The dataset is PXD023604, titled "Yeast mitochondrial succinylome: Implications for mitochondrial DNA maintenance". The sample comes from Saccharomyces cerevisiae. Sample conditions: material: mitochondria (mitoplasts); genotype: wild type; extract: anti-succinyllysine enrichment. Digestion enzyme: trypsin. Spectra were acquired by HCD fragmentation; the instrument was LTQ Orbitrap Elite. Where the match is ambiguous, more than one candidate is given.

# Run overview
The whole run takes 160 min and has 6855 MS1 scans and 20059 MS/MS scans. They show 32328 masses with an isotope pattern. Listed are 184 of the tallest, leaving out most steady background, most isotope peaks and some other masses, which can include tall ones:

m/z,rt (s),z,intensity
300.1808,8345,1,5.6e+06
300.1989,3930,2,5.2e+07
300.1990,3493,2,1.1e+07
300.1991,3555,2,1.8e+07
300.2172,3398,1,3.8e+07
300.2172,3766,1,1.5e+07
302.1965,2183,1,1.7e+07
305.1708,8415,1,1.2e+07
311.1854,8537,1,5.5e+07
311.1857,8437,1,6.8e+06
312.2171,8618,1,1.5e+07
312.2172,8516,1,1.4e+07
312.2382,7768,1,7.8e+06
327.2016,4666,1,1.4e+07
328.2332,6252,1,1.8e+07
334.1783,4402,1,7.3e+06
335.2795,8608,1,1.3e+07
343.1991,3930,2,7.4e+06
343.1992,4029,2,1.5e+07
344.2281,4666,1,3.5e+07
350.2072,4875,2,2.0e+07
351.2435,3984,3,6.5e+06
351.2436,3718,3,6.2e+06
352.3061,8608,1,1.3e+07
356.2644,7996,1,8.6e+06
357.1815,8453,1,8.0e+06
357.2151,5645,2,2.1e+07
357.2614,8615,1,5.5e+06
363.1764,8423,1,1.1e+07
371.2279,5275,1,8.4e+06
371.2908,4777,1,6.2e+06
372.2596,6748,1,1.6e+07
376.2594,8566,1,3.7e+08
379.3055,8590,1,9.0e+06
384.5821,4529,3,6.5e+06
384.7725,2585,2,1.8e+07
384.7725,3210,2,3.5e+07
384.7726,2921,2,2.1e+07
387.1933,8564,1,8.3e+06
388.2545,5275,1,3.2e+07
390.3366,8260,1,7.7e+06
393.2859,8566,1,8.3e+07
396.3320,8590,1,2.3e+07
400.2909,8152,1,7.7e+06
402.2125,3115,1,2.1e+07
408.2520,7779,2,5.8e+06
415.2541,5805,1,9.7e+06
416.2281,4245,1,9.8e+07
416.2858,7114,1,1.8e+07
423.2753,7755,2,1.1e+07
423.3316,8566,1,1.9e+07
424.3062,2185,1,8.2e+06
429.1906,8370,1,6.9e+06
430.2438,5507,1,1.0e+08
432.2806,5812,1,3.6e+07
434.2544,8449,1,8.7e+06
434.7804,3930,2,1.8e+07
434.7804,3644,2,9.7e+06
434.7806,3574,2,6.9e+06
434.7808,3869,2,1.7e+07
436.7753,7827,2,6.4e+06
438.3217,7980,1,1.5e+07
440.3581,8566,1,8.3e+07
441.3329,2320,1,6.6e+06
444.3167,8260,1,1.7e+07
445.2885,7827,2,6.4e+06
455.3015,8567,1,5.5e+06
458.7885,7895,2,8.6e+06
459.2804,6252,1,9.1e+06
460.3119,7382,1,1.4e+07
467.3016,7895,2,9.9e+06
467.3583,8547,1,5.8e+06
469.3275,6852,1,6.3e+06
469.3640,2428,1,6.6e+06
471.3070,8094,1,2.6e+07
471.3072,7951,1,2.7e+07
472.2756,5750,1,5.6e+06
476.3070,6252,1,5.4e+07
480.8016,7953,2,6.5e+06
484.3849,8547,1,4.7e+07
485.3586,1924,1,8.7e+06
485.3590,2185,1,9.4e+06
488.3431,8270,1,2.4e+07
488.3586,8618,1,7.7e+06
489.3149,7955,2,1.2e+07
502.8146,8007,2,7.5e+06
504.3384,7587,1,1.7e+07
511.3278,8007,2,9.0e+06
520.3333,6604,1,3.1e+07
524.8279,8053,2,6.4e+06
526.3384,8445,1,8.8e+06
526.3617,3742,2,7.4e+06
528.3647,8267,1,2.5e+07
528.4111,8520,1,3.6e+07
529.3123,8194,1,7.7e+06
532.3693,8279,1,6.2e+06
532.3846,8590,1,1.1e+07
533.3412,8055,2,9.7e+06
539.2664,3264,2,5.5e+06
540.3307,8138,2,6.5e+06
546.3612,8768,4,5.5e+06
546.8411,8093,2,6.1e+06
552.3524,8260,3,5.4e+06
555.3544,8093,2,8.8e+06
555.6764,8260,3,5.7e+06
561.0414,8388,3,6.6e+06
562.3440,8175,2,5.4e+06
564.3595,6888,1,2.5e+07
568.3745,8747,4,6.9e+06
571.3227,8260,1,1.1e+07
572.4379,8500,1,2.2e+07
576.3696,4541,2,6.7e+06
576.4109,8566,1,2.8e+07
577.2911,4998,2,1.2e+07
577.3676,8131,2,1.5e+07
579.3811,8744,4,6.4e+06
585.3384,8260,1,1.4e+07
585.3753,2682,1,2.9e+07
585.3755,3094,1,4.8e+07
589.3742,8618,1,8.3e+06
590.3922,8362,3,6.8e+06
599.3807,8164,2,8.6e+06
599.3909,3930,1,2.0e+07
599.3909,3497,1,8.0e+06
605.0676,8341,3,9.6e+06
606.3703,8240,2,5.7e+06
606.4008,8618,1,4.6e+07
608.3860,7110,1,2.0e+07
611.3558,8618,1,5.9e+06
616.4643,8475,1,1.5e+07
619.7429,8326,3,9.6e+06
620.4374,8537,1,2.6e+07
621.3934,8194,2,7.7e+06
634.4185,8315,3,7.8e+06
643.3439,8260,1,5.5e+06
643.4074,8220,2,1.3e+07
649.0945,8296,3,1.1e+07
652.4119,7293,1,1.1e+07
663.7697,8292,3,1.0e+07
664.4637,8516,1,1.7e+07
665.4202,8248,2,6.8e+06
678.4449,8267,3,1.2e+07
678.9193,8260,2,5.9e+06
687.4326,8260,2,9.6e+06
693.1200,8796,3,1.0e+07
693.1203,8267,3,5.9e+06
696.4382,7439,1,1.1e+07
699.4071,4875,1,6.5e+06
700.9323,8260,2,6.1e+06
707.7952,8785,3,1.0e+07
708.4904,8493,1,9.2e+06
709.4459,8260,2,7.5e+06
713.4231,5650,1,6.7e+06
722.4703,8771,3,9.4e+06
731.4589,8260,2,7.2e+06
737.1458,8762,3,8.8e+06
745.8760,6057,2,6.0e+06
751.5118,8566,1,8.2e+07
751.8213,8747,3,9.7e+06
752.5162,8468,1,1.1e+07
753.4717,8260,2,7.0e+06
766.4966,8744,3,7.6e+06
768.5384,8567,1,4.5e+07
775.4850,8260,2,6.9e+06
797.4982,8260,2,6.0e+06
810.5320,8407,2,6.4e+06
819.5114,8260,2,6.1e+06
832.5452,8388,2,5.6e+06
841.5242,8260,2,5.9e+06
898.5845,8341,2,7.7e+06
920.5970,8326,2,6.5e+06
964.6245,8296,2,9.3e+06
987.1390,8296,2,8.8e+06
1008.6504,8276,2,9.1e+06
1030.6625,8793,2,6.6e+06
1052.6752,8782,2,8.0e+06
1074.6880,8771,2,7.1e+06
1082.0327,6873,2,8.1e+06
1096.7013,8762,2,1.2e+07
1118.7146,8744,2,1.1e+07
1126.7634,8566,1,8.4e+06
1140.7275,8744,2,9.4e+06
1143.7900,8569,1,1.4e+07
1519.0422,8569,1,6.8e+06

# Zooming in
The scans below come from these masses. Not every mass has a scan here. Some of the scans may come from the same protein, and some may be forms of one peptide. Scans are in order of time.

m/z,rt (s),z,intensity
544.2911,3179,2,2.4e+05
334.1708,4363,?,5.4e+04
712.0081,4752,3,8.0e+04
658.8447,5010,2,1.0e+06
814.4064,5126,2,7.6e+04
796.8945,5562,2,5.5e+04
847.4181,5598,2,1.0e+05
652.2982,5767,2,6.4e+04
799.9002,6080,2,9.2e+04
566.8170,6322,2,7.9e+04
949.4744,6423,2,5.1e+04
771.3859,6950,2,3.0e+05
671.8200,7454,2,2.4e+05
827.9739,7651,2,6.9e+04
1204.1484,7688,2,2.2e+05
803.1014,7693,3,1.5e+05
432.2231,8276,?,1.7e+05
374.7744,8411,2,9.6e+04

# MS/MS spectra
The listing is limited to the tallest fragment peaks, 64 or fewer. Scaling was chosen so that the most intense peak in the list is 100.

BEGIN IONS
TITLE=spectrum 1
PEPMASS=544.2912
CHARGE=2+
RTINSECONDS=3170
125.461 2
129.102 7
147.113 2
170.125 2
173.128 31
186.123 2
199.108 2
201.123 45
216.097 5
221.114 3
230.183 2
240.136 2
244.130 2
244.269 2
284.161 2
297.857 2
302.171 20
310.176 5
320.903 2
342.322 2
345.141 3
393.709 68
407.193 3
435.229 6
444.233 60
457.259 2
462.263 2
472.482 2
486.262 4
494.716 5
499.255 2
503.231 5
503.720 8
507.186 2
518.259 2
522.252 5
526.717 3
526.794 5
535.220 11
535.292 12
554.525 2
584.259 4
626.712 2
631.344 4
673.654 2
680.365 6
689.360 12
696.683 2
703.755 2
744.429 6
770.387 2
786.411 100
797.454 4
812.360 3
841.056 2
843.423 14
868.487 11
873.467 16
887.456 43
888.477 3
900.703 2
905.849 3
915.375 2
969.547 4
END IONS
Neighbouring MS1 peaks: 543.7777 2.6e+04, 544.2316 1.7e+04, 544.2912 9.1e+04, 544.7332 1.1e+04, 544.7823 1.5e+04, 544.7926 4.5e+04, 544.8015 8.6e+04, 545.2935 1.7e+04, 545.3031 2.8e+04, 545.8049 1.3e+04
Ions assigned: -
ID: unknown

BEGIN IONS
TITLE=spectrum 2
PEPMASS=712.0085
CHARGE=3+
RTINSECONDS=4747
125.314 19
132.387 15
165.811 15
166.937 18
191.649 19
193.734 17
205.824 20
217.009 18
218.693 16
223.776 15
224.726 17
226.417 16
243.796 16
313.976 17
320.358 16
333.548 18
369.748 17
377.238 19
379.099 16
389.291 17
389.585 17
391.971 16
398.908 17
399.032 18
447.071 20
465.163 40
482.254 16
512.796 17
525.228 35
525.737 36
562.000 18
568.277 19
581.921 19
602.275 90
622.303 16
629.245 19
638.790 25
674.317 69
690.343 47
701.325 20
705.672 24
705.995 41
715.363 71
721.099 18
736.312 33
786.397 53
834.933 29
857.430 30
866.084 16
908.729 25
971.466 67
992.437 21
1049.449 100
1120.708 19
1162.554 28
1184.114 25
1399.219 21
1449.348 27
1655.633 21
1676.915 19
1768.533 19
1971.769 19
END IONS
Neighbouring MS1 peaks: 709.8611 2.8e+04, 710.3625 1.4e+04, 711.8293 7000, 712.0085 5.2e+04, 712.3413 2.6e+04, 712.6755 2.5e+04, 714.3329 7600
Ions assigned: -
ID: unassigned

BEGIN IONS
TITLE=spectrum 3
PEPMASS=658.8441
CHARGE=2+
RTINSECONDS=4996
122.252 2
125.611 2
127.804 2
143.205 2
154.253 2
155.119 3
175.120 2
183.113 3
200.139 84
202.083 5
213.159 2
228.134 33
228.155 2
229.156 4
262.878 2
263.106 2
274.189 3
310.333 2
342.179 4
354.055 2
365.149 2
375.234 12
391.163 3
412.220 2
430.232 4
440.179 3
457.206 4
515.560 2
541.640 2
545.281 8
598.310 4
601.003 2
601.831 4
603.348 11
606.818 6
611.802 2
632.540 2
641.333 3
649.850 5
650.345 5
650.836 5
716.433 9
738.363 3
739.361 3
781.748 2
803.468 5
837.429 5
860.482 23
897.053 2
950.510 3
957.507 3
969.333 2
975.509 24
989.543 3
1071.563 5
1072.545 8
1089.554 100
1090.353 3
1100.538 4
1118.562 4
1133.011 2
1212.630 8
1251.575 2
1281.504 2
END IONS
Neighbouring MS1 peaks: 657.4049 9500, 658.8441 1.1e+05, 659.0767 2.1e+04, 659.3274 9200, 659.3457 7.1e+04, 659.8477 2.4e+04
Ions assigned: y1 (175.120), a2 (200.139), b2 (228.134), y2 (274.189), b3 (342.179), y3 (375.234), b4-17 (440.179), b4 (457.206), y9^2 (545.281), y10^2 (601.831), y4 (603.348), precursor-18^2 (649.850), y5 (716.433), y6 (803.468), y7 (860.482), y8-18 (957.507), y8 (975.509), y9-18 (1071.563), y9-17 (1072.545), y9 (1089.554)
ID: NINDGSLK(succ)TVR (prob. 0.99)
Source protein: Peroxiredoxin PRX1, mitochondrial (PRX1, P34227)

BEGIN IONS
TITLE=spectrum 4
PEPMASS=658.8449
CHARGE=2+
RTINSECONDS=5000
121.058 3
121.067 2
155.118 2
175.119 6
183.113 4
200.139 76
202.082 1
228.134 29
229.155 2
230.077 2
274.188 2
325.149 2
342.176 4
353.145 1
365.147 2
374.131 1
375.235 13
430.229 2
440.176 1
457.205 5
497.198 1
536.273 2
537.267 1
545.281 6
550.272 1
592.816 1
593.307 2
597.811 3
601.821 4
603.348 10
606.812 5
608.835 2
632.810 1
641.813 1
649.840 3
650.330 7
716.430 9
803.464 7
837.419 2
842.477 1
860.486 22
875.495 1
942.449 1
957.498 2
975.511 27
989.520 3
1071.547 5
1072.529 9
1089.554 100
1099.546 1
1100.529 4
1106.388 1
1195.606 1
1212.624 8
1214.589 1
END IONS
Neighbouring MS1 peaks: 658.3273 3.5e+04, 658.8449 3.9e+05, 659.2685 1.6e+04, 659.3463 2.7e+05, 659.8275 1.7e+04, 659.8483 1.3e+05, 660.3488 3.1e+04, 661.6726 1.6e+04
Same precursor as scan 3 and at about the same time. The peaks in common include scan 3's y4, y5, y6, y7, y8, y9, y9^2 and y10^2.
Ions assigned: y1 (175.119), a2 (200.139), int(ND-28) (202.082), b2 (228.134), int(ND) (230.077), y2 (274.188), b3-17 (325.149), b3 (342.176), int(NDGS) (374.131), y3 (375.235), b4-17 (440.176), b4 (457.205), b5-17 (497.198), y9-18^2 (536.273), y9^2 (545.281), y10-18^2 (592.816), y10-17^2 (593.307), y10^2 (601.821), y4 (603.348), precursor-18^2 (649.840), precursor-17^2 (650.330), y5 (716.430), y6 (803.464), y7-18 (842.477), y7 (860.486), b8 (942.449), y8-18 (957.498), y8 (975.511), y9-18 (1071.547), y9-17 (1072.529), y9 (1089.554)
ID: NINDGSLK(succ)TVR (prob. 0.99)
Source protein: Peroxiredoxin PRX1, mitochondrial (PRX1, P34227)

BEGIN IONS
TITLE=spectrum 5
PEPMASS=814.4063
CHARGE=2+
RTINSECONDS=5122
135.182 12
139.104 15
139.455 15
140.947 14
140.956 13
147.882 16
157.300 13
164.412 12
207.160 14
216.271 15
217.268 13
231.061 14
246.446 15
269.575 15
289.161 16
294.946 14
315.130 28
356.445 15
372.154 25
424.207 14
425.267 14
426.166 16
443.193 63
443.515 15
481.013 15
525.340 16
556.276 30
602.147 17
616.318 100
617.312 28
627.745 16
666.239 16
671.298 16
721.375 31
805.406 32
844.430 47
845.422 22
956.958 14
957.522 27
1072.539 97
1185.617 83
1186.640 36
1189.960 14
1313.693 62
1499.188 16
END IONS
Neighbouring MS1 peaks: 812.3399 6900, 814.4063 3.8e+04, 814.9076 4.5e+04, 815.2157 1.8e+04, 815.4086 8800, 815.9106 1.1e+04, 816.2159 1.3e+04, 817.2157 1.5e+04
Ions assigned: y2 (289.161), b3 (315.130), b4 (372.154), b5-17 (426.166), b5 (443.193), b6 (556.276), y6 (616.318), b7 (671.298), y13^2 (721.375), precursor-18^2 (805.406), y7 (844.430), y8 (957.522), y9 (1072.539), y10 (1185.617), y12 (1313.693)
ID: GEQGAIDIK(succ)GGNVNR (prob. 0.99)
Source protein: Small ribosomal subunit protein mS35 (RSM24, Q03976)

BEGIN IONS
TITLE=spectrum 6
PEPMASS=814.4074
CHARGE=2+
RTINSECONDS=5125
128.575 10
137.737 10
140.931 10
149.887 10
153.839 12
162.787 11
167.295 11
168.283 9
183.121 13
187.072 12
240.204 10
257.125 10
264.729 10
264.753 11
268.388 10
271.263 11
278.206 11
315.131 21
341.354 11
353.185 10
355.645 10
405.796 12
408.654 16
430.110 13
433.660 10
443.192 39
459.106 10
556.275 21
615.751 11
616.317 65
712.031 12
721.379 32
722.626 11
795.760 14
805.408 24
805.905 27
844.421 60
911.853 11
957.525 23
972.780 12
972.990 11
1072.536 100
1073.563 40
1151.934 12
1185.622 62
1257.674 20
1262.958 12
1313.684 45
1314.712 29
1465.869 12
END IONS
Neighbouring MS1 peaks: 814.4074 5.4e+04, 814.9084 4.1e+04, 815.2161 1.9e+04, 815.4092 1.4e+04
The same precursor as scan 5 and at about the same time. Shared peaks include that scan's b6, y6, y7, y8, y9, y10, y12 and y13^2.
Ions assigned: b2 (187.072), int(QGA) (257.125), b3 (315.131), b5 (443.192), b6 (556.275), y6 (616.317), y13^2 (721.379), precursor-18^2 (805.408), precursor-17^2 (805.905), y7 (844.421), y8 (957.525), y9 (1072.536), y10 (1185.622), y12 (1313.684)
ID: GEQGAIDIK(succ)GGNVNR (prob. 0.99)
Source protein: Small ribosomal subunit protein mS35 (RSM24, Q03976)

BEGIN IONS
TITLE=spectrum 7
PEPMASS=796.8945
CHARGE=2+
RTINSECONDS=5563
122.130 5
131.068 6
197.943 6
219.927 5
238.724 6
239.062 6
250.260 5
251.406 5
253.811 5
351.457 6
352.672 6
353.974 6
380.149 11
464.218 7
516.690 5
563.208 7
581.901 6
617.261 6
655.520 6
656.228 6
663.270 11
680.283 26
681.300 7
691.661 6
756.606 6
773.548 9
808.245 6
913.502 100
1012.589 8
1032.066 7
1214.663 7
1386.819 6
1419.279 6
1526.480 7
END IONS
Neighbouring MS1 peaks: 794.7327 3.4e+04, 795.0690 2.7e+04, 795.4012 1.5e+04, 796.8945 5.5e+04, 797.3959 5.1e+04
Ions assigned: b3 (380.149), b5-18 (563.208), b6-17 (663.270), b6 (680.283), y7 (913.502)
ID: SEYSNVPVNDIK(succ)K (prob. 0.35)
Source protein: Small ribosomal subunit protein mS35 (RSM24, Q03976), if the peptide is right

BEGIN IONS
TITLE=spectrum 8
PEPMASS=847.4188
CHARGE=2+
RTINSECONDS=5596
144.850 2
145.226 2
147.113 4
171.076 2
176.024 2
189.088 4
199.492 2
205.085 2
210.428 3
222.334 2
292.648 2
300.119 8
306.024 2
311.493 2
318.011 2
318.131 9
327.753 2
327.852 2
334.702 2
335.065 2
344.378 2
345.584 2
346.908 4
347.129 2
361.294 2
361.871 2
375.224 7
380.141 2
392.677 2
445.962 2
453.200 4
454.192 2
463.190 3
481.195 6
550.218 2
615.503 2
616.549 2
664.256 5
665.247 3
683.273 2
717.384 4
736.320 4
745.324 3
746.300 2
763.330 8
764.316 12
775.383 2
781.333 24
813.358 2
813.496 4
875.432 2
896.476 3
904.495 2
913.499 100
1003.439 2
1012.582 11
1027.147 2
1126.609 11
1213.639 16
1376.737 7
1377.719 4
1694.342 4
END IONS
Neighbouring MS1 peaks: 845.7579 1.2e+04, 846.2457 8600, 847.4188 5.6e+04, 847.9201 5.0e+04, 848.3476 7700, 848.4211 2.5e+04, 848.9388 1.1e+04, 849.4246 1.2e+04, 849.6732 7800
Ions assigned: y1 (147.113), b2-18 (171.076), b2 (189.088), b3-18 (300.119), b3 (318.131), y2 (375.224), a4 (453.200), b4-18 (463.190), b4 (481.195), b5-18 (550.218), b6-18 (664.256), b6-17 (665.247), y5 (717.384), b7-18 (763.330), b7-17 (764.316), b7 (781.333), y7-17 (896.476), y7 (913.499), y8 (1012.582), y9 (1126.609), y10 (1213.639)
ID: TSEYSNVPVNDIK(succ)K (prob. 0.90)
Source protein: Small ribosomal subunit protein mS35 (RSM24, Q03976)

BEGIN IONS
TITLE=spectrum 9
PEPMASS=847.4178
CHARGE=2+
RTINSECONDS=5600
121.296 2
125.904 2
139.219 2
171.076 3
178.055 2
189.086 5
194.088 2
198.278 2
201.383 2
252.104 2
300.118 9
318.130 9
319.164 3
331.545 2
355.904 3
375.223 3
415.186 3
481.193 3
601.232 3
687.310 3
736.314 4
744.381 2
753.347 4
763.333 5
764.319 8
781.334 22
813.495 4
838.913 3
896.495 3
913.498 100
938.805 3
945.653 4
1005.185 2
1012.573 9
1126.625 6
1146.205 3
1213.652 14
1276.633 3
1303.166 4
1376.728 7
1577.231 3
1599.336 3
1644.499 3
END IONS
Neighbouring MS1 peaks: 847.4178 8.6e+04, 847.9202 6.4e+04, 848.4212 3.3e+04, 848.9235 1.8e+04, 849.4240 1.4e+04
Same precursor as scan 8 and at about the same time. The peaks in common include scan 8's b3, b4, b7, y2, y7, y8, y9 and y10.
Ions assigned: b2-18 (171.076), b2 (189.086), b3-18 (300.118), b3 (318.130), y2 (375.223), b4 (481.193), y12-18^2 (744.381), a7 (753.347), b7-18 (763.333), b7-17 (764.319), b7 (781.334), precursor-17^2 (838.913), y7 (913.498), y8 (1012.573), y9 (1126.625), y10 (1213.652), y11 (1376.728)
ID: TSEYSNVPVNDIK(succ)K (prob. 0.85)
Source protein: Small ribosomal subunit protein mS35 (RSM24, Q03976)

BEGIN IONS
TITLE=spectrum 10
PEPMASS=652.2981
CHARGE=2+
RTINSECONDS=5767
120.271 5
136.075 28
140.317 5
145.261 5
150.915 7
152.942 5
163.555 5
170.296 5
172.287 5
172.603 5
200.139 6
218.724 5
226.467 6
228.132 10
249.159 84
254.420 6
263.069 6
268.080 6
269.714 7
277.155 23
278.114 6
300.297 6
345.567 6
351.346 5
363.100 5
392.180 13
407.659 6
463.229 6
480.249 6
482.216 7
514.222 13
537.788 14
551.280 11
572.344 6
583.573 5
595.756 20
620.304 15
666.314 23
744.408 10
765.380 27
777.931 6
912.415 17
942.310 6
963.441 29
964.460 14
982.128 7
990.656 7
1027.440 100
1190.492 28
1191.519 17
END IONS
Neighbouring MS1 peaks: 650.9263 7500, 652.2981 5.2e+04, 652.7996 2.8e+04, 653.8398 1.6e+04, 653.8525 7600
Ions assigned: immonium Y (136.075), a2 (249.159), int(DM(ox)) (263.069), b2 (277.155), b3 (392.180), y4 (480.249), y9^2 (514.222), y5 (551.280), y10^2 (595.756), y6 (666.314), y7 (765.380), y8 (912.415), y9-64 (963.441), y9 (1027.440), y10 (1190.492)
ID: LYDM(ox)VDAEGFK (prob. 0.99)
Source protein: Peroxiredoxin PRX1, mitochondrial (PRX1, P34227)

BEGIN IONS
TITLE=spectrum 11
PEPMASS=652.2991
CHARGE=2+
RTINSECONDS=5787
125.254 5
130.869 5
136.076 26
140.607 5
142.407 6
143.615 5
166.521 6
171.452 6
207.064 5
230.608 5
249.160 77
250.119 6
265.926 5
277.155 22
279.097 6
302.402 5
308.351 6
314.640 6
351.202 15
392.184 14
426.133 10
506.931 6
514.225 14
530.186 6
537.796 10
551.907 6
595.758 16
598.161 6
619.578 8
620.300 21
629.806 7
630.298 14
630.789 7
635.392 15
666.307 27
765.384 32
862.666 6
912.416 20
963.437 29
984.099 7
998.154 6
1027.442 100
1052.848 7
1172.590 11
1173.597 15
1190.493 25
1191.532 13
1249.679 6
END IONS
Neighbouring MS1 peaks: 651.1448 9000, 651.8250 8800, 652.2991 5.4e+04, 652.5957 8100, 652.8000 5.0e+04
Same precursor as scan 10 and at about the same time. The peaks in common include scan 10's b3, y6, y7, y8, y9, y9^2, y10 and y10^2.
Ions assigned: immonium Y (136.076), a2 (249.160), b2 (277.155), int(YD) (279.097), y3 (351.202), b3 (392.184), int(YDM(ox)) (426.133), y9^2 (514.225), y10^2 (595.758), precursor-64^2 (620.300), y6 (666.307), y7 (765.384), y8 (912.416), y9-64 (963.437), y9 (1027.442), y10 (1190.493)
ID: LYDM(ox)VDAEGFK (prob. 0.99)
Source protein: Peroxiredoxin PRX1, mitochondrial (PRX1, P34227)

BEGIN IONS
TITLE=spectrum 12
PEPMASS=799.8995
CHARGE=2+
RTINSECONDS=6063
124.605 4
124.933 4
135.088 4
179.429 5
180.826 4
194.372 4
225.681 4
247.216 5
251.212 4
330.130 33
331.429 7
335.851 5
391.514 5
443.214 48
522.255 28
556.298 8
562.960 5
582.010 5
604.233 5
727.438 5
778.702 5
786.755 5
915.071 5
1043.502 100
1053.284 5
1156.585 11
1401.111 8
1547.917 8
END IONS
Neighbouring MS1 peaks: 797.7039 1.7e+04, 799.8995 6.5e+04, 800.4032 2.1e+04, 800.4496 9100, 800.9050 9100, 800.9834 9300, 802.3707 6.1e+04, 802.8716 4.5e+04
Ions assigned: b3 (330.130), b4 (443.214), y10^2 (522.255), b5 (556.298), y10 (1043.502), y11 (1156.585)
ID: DDVIIPPSVSNDEAK (prob. 0.60)
Source protein: Peroxiredoxin PRX1, mitochondrial (PRX1, P34227), if the peptide is right

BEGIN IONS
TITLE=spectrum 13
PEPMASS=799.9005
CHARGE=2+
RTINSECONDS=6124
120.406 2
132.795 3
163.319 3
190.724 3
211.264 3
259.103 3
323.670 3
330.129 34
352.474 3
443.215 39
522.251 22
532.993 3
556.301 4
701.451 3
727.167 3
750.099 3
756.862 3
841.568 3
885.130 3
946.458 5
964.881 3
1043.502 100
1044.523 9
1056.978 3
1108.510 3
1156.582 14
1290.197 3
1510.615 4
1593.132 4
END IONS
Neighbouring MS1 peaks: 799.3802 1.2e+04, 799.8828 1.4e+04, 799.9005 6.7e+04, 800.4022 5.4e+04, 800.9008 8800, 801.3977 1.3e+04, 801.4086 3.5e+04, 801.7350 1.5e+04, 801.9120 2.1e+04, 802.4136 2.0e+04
Ions assigned: b3 (330.129), b4 (443.215), y10^2 (522.251), b5 (556.301), y9 (946.458), y10 (1043.502), y11 (1156.582)
ID: DDVIIPPSVSNDEAK (prob. 0.90)
Source protein: Peroxiredoxin PRX1, mitochondrial (PRX1, P34227)

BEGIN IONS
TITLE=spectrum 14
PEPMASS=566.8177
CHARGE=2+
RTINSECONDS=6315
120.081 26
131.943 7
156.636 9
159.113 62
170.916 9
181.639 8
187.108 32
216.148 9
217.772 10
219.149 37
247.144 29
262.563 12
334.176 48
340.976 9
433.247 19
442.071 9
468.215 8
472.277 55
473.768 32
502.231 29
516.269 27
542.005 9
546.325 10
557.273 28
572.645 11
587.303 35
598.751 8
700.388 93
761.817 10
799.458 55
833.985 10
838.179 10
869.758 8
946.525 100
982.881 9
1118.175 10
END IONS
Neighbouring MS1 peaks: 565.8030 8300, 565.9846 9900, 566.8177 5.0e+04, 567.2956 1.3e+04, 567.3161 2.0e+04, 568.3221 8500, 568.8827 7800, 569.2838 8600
Ions assigned: immonium F (120.081), a2 (159.113), b2 (187.108), int(VF-28) (219.149), int(VF) (247.144), b3 (334.176), b4 (433.247), y3 (472.277), y7^2 (473.768), b5 (546.325), y4 (587.303), y5 (700.388), y6 (799.458), y7 (946.525)
ID: SVFVIDPKK(succ) (prob. 0.50) / SVFVIDPK(succ)K (prob. 0.45)
Source protein: Peroxiredoxin PRX1, mitochondrial (PRX1, P34227)

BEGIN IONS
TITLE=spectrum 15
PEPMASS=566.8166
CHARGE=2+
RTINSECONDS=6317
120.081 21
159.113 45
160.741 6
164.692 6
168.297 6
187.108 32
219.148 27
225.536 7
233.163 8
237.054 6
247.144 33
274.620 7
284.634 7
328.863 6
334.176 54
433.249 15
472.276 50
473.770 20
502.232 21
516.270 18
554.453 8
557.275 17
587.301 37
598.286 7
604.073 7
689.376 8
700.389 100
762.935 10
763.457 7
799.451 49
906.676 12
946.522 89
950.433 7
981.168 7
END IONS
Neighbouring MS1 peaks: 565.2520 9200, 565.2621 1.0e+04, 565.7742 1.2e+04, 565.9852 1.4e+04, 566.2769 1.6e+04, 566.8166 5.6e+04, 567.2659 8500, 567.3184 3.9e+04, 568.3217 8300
Ions assigned: immonium F (120.081), a2 (159.113), b2 (187.108), int(VF-28) (219.148), int(VF) (247.144), b3 (334.176), b4 (433.249), y3 (472.276), y7^2 (473.770), y4 (587.301), y5 (700.389), y6 (799.451), y7 (946.522)
ID: SVFVIDPKK(succ) (prob. 0.60) / SVFVIDPK(succ)K (prob. 0.35)
Source protein: Peroxiredoxin PRX1, mitochondrial (PRX1, P34227)

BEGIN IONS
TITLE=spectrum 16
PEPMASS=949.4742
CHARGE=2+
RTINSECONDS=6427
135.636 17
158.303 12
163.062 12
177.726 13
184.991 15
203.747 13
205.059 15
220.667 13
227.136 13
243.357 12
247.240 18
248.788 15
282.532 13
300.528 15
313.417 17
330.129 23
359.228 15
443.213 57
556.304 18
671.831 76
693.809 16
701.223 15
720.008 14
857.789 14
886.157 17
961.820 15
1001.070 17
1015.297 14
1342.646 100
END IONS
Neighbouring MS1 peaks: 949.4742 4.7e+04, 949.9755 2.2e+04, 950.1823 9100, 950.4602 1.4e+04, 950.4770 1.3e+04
Ions assigned: b3 (330.129), b4 (443.213), y12^2 (671.831), y12 (1342.646)
ID: DDVIIPPSVSNDEAK(succ)AK (prob. 0.30) / DDVIIPPSVSNDEAKAK(succ) (prob. 0.10)
Source protein: Peroxiredoxin PRX1, mitochondrial (PRX1, P34227), if the peptide is right

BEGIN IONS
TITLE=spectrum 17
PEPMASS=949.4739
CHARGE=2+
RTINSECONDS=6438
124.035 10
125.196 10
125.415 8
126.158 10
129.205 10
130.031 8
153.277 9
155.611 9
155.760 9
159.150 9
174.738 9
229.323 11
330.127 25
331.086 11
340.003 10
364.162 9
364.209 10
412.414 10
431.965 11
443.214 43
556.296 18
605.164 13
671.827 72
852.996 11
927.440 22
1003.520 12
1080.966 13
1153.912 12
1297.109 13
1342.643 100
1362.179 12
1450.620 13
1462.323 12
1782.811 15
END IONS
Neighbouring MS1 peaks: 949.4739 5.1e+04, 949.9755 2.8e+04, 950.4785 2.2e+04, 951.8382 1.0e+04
Ions assigned: b3 (330.127), b4 (443.214), b5 (556.296), y12^2 (671.827), y12 (1342.643)
ID: DDVIIPPSVSNDEAK(succ)AK (prob. 0.25) / DDVIIPPSVSNDEAKAK(succ) (prob. 0.15)
Source protein: Peroxiredoxin PRX1, mitochondrial (PRX1, P34227), if the peptide is right

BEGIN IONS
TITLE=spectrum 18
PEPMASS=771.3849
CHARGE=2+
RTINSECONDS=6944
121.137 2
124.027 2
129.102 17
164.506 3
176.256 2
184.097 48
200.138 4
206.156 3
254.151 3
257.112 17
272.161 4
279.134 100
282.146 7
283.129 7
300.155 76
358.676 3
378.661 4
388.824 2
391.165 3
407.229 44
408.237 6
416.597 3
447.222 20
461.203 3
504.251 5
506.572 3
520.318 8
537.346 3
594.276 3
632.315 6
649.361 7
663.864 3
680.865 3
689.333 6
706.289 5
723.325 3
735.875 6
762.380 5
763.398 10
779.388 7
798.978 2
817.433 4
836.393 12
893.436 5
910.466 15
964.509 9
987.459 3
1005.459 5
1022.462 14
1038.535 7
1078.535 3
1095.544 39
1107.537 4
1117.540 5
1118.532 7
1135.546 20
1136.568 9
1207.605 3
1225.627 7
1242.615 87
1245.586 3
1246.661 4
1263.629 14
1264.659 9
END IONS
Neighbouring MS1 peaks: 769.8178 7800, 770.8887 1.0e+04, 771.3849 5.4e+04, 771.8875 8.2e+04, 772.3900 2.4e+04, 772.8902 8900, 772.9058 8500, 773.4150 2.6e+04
Ions assigned: a2 (272.161), y2 (279.134), b2-18 (282.146), b2-17 (283.129), b2 (300.155), int(FNE) (391.165), y3 (407.229), b3 (447.222), b4 (504.251), y4 (520.318), b5 (632.315), y5 (649.361), y11^2 (735.875), precursor-18^2 (762.380), y6 (763.398), y7-17 (893.436), y7 (910.466), b8 (1022.462), y8 (1038.535), y9-17 (1078.535), y9 (1095.544), b9-18 (1117.540), b9-17 (1118.532), b9 (1135.546), y10 (1242.615), b10 (1263.629)
ID: AK(succ)FGQFNEIKPY (prob. 0.90)
Source protein: Peroxiredoxin PRX1, mitochondrial (PRX1, P34227)

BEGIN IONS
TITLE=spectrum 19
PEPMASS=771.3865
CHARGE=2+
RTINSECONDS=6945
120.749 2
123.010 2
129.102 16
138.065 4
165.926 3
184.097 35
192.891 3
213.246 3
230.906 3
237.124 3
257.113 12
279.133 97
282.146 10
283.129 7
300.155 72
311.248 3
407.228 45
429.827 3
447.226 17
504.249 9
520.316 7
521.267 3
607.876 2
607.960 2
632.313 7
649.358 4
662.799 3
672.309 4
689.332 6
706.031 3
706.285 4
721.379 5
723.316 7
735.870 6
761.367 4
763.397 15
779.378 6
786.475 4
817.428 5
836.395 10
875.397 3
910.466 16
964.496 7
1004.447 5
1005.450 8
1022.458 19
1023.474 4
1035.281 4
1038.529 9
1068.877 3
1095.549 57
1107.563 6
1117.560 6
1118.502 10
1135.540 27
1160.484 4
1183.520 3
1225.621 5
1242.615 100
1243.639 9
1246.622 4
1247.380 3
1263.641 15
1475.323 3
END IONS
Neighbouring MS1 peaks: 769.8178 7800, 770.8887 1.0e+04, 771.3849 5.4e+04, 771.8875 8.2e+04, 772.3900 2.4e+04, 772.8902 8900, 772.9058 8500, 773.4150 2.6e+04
The same precursor as scan 18 and at about the same time. Shared peaks include that scan's y4, y5, y6, y7, y8, y9, y10 and y11^2.
Ions assigned: y2 (279.133), b2-18 (282.146), b2-17 (283.129), b2 (300.155), y3 (407.228), b3 (447.226), b4 (504.249), y4 (520.316), b5 (632.313), y5 (649.358), y11^2 (735.870), b6-18 (761.367), y6 (763.397), b6 (779.378), b7-18 (875.397), y7 (910.466), b8-18 (1004.447), b8-17 (1005.450), b8 (1022.458), y8 (1038.529), y9 (1095.549), b9-17 (1118.502), b9 (1135.540), y10 (1242.615), b10-17 (1246.622), b10 (1263.641)
ID: AK(succ)FGQFNEIKPY (prob. 0.90)
Source protein: Peroxiredoxin PRX1, mitochondrial (PRX1, P34227)

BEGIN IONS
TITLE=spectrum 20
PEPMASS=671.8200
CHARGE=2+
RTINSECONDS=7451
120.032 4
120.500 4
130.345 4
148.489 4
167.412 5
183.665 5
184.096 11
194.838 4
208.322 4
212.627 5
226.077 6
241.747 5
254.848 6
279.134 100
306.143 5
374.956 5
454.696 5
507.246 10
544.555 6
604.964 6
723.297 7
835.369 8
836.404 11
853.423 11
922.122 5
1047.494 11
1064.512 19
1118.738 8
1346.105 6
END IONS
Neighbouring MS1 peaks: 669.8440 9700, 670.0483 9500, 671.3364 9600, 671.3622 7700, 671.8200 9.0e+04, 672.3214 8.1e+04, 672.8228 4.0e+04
Ions assigned: y2 (279.134), y3 (507.246), b6 (723.297), b7 (836.404), b8-17 (1047.494), b8 (1064.512)
ID: FGQFNEIK(succ)PY (prob. 0.40)
Source protein: Peroxiredoxin PRX1, mitochondrial (PRX1, P34227), if the peptide is right

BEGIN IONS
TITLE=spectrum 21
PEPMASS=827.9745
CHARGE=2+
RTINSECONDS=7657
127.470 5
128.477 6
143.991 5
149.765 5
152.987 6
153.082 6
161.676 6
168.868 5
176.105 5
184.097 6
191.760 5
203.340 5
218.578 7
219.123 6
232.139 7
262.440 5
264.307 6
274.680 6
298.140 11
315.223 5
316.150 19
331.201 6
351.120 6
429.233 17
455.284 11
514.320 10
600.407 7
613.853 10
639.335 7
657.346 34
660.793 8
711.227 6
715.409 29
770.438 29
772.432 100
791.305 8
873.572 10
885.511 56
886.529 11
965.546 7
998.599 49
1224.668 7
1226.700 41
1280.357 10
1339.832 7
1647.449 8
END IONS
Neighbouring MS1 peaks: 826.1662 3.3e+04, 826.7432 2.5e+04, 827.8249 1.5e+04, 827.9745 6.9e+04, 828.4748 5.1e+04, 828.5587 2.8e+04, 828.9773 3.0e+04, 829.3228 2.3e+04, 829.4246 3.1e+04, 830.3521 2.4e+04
Ions assigned: y2 (232.139), b3-18 (298.140), b3 (316.150), b4 (429.233), int(LIK(succ)) (455.284), y11^2 (613.853), b5-18 (639.335), b5 (657.346), y7 (715.409), b6 (770.438), y8 (772.432), y9 (885.511), y10 (998.599), y11 (1226.700)
ID: DSLIK(succ)LIGPTSVVGR (prob. 0.99)
Source protein: Superoxide dismutase [Cu-Zn] (SOD1, P00445)

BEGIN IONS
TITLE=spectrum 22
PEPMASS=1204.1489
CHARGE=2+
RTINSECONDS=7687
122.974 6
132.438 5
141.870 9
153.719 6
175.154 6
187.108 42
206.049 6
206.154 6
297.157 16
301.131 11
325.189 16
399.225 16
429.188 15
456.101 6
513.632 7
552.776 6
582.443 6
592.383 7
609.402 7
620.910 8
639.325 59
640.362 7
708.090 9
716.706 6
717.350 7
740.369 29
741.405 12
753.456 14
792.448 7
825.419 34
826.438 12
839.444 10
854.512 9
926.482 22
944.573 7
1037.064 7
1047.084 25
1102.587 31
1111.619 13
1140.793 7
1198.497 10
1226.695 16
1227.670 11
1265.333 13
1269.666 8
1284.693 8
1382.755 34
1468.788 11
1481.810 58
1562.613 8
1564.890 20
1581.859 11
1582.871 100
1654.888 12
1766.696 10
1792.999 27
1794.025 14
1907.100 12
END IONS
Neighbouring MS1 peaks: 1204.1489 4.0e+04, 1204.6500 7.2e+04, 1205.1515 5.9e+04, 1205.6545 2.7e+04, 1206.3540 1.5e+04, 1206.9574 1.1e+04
Ions assigned: y2 (187.108), y3-18 (297.157), int(NW) (301.131), int(PIN) (325.189), b4 (399.225), int(NWQ) (429.188), int(PINWQ) (639.325), b6 (640.362), b14^2 (741.405), b7 (753.456), y7 (825.419), b8 (854.512), y8 (926.482), b19^2 (1047.084), b20-17^2 (1102.587), b13 (1382.755), b14 (1481.810), b15 (1582.871), b17 (1792.999)
ID: VIDALQLTDKEGVVTPINWQPA (prob. 0.90)
Source protein: Peroxiredoxin PRX1, mitochondrial (PRX1, P34227)

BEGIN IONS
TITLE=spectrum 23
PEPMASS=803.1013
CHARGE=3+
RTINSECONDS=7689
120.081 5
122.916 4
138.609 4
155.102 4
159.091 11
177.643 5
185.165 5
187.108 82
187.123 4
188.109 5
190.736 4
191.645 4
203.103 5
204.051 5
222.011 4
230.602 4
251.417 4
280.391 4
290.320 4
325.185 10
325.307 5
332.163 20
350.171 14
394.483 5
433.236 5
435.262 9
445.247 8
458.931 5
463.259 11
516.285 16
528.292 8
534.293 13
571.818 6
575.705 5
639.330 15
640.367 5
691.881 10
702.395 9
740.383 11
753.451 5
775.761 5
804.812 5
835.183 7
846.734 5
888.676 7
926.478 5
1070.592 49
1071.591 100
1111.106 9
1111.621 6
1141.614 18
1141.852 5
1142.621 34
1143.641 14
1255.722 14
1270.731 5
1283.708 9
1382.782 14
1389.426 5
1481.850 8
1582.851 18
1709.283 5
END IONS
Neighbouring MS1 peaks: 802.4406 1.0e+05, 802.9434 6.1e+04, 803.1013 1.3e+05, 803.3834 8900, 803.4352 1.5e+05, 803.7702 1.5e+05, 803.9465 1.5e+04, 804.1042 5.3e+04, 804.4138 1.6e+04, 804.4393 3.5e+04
The same neutral mass as scan 22, at another charge and at about the same time. Recurring here: that scan's b6, b7, b15, y2 and y8.
Ions assigned: immonium W (159.091), a2 (185.165), y2 (187.108), y2 13C (188.109), int(PIN) (325.185), int(PINWQ) (639.330), b6 (640.367), b13^2 (691.881), b7 (753.451), y8 (926.478), b20^2 (1111.106), b12 (1283.708), b15 (1582.851)
ID: VIDALQLTDKEGVVTPINWQPA (prob. 0.90)
Source protein: Peroxiredoxin PRX1, mitochondrial (PRX1, P34227)

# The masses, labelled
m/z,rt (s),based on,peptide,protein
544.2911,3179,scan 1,unknown,-
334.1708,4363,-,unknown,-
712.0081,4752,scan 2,unknown,-
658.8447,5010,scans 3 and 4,NINDGSLK(succ)TVR,PRX1
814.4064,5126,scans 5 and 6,GEQGAIDIK(succ)GGNVNR,RSM24
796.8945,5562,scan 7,SEYSNVPVNDIK(succ)K (only a guess),"RSM24, if the peptide is right"
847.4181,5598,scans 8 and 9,TSEYSNVPVNDIK(succ)K,RSM24
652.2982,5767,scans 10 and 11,LYDM(ox)VDAEGFK,PRX1
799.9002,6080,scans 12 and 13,DDVIIPPSVSNDEAK,PRX1
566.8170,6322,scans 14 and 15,SVFVIDPKK(succ) (site uncertain),PRX1
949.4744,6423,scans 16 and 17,DDVIIPPSVSNDEAK(succ)AK (only a guess),"PRX1, if the peptide is right"
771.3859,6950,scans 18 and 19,AK(succ)FGQFNEIKPY,PRX1
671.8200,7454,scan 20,FGQFNEIK(succ)PY (only a guess),"PRX1, if the peptide is right"
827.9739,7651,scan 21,DSLIK(succ)LIGPTSVVGR,SOD1
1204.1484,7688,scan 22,VIDALQLTDKEGVVTPINWQPA,PRX1
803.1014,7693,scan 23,VIDALQLTDKEGVVTPINWQPA,PRX1
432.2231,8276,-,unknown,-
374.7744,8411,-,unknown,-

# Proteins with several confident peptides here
- Scans 3, 4, 10, 11, 13, 14, 15, 18, 19, 22 and 23: 6 peptides of Peroxiredoxin PRX1, mitochondrial (PRX1, P34227). These scans cover residues 154-184 and 206-254 of its 261 residues. Scans 12, 16, 17 and 20 may belong here too.
- Scans 5, 6, 8 and 9: 2 peptides of Small ribosomal subunit protein mS35 (RSM24, Q03976). These scans cover residues 93-106 and 111-125 of its 319 residues. Scan 7 may belong here too.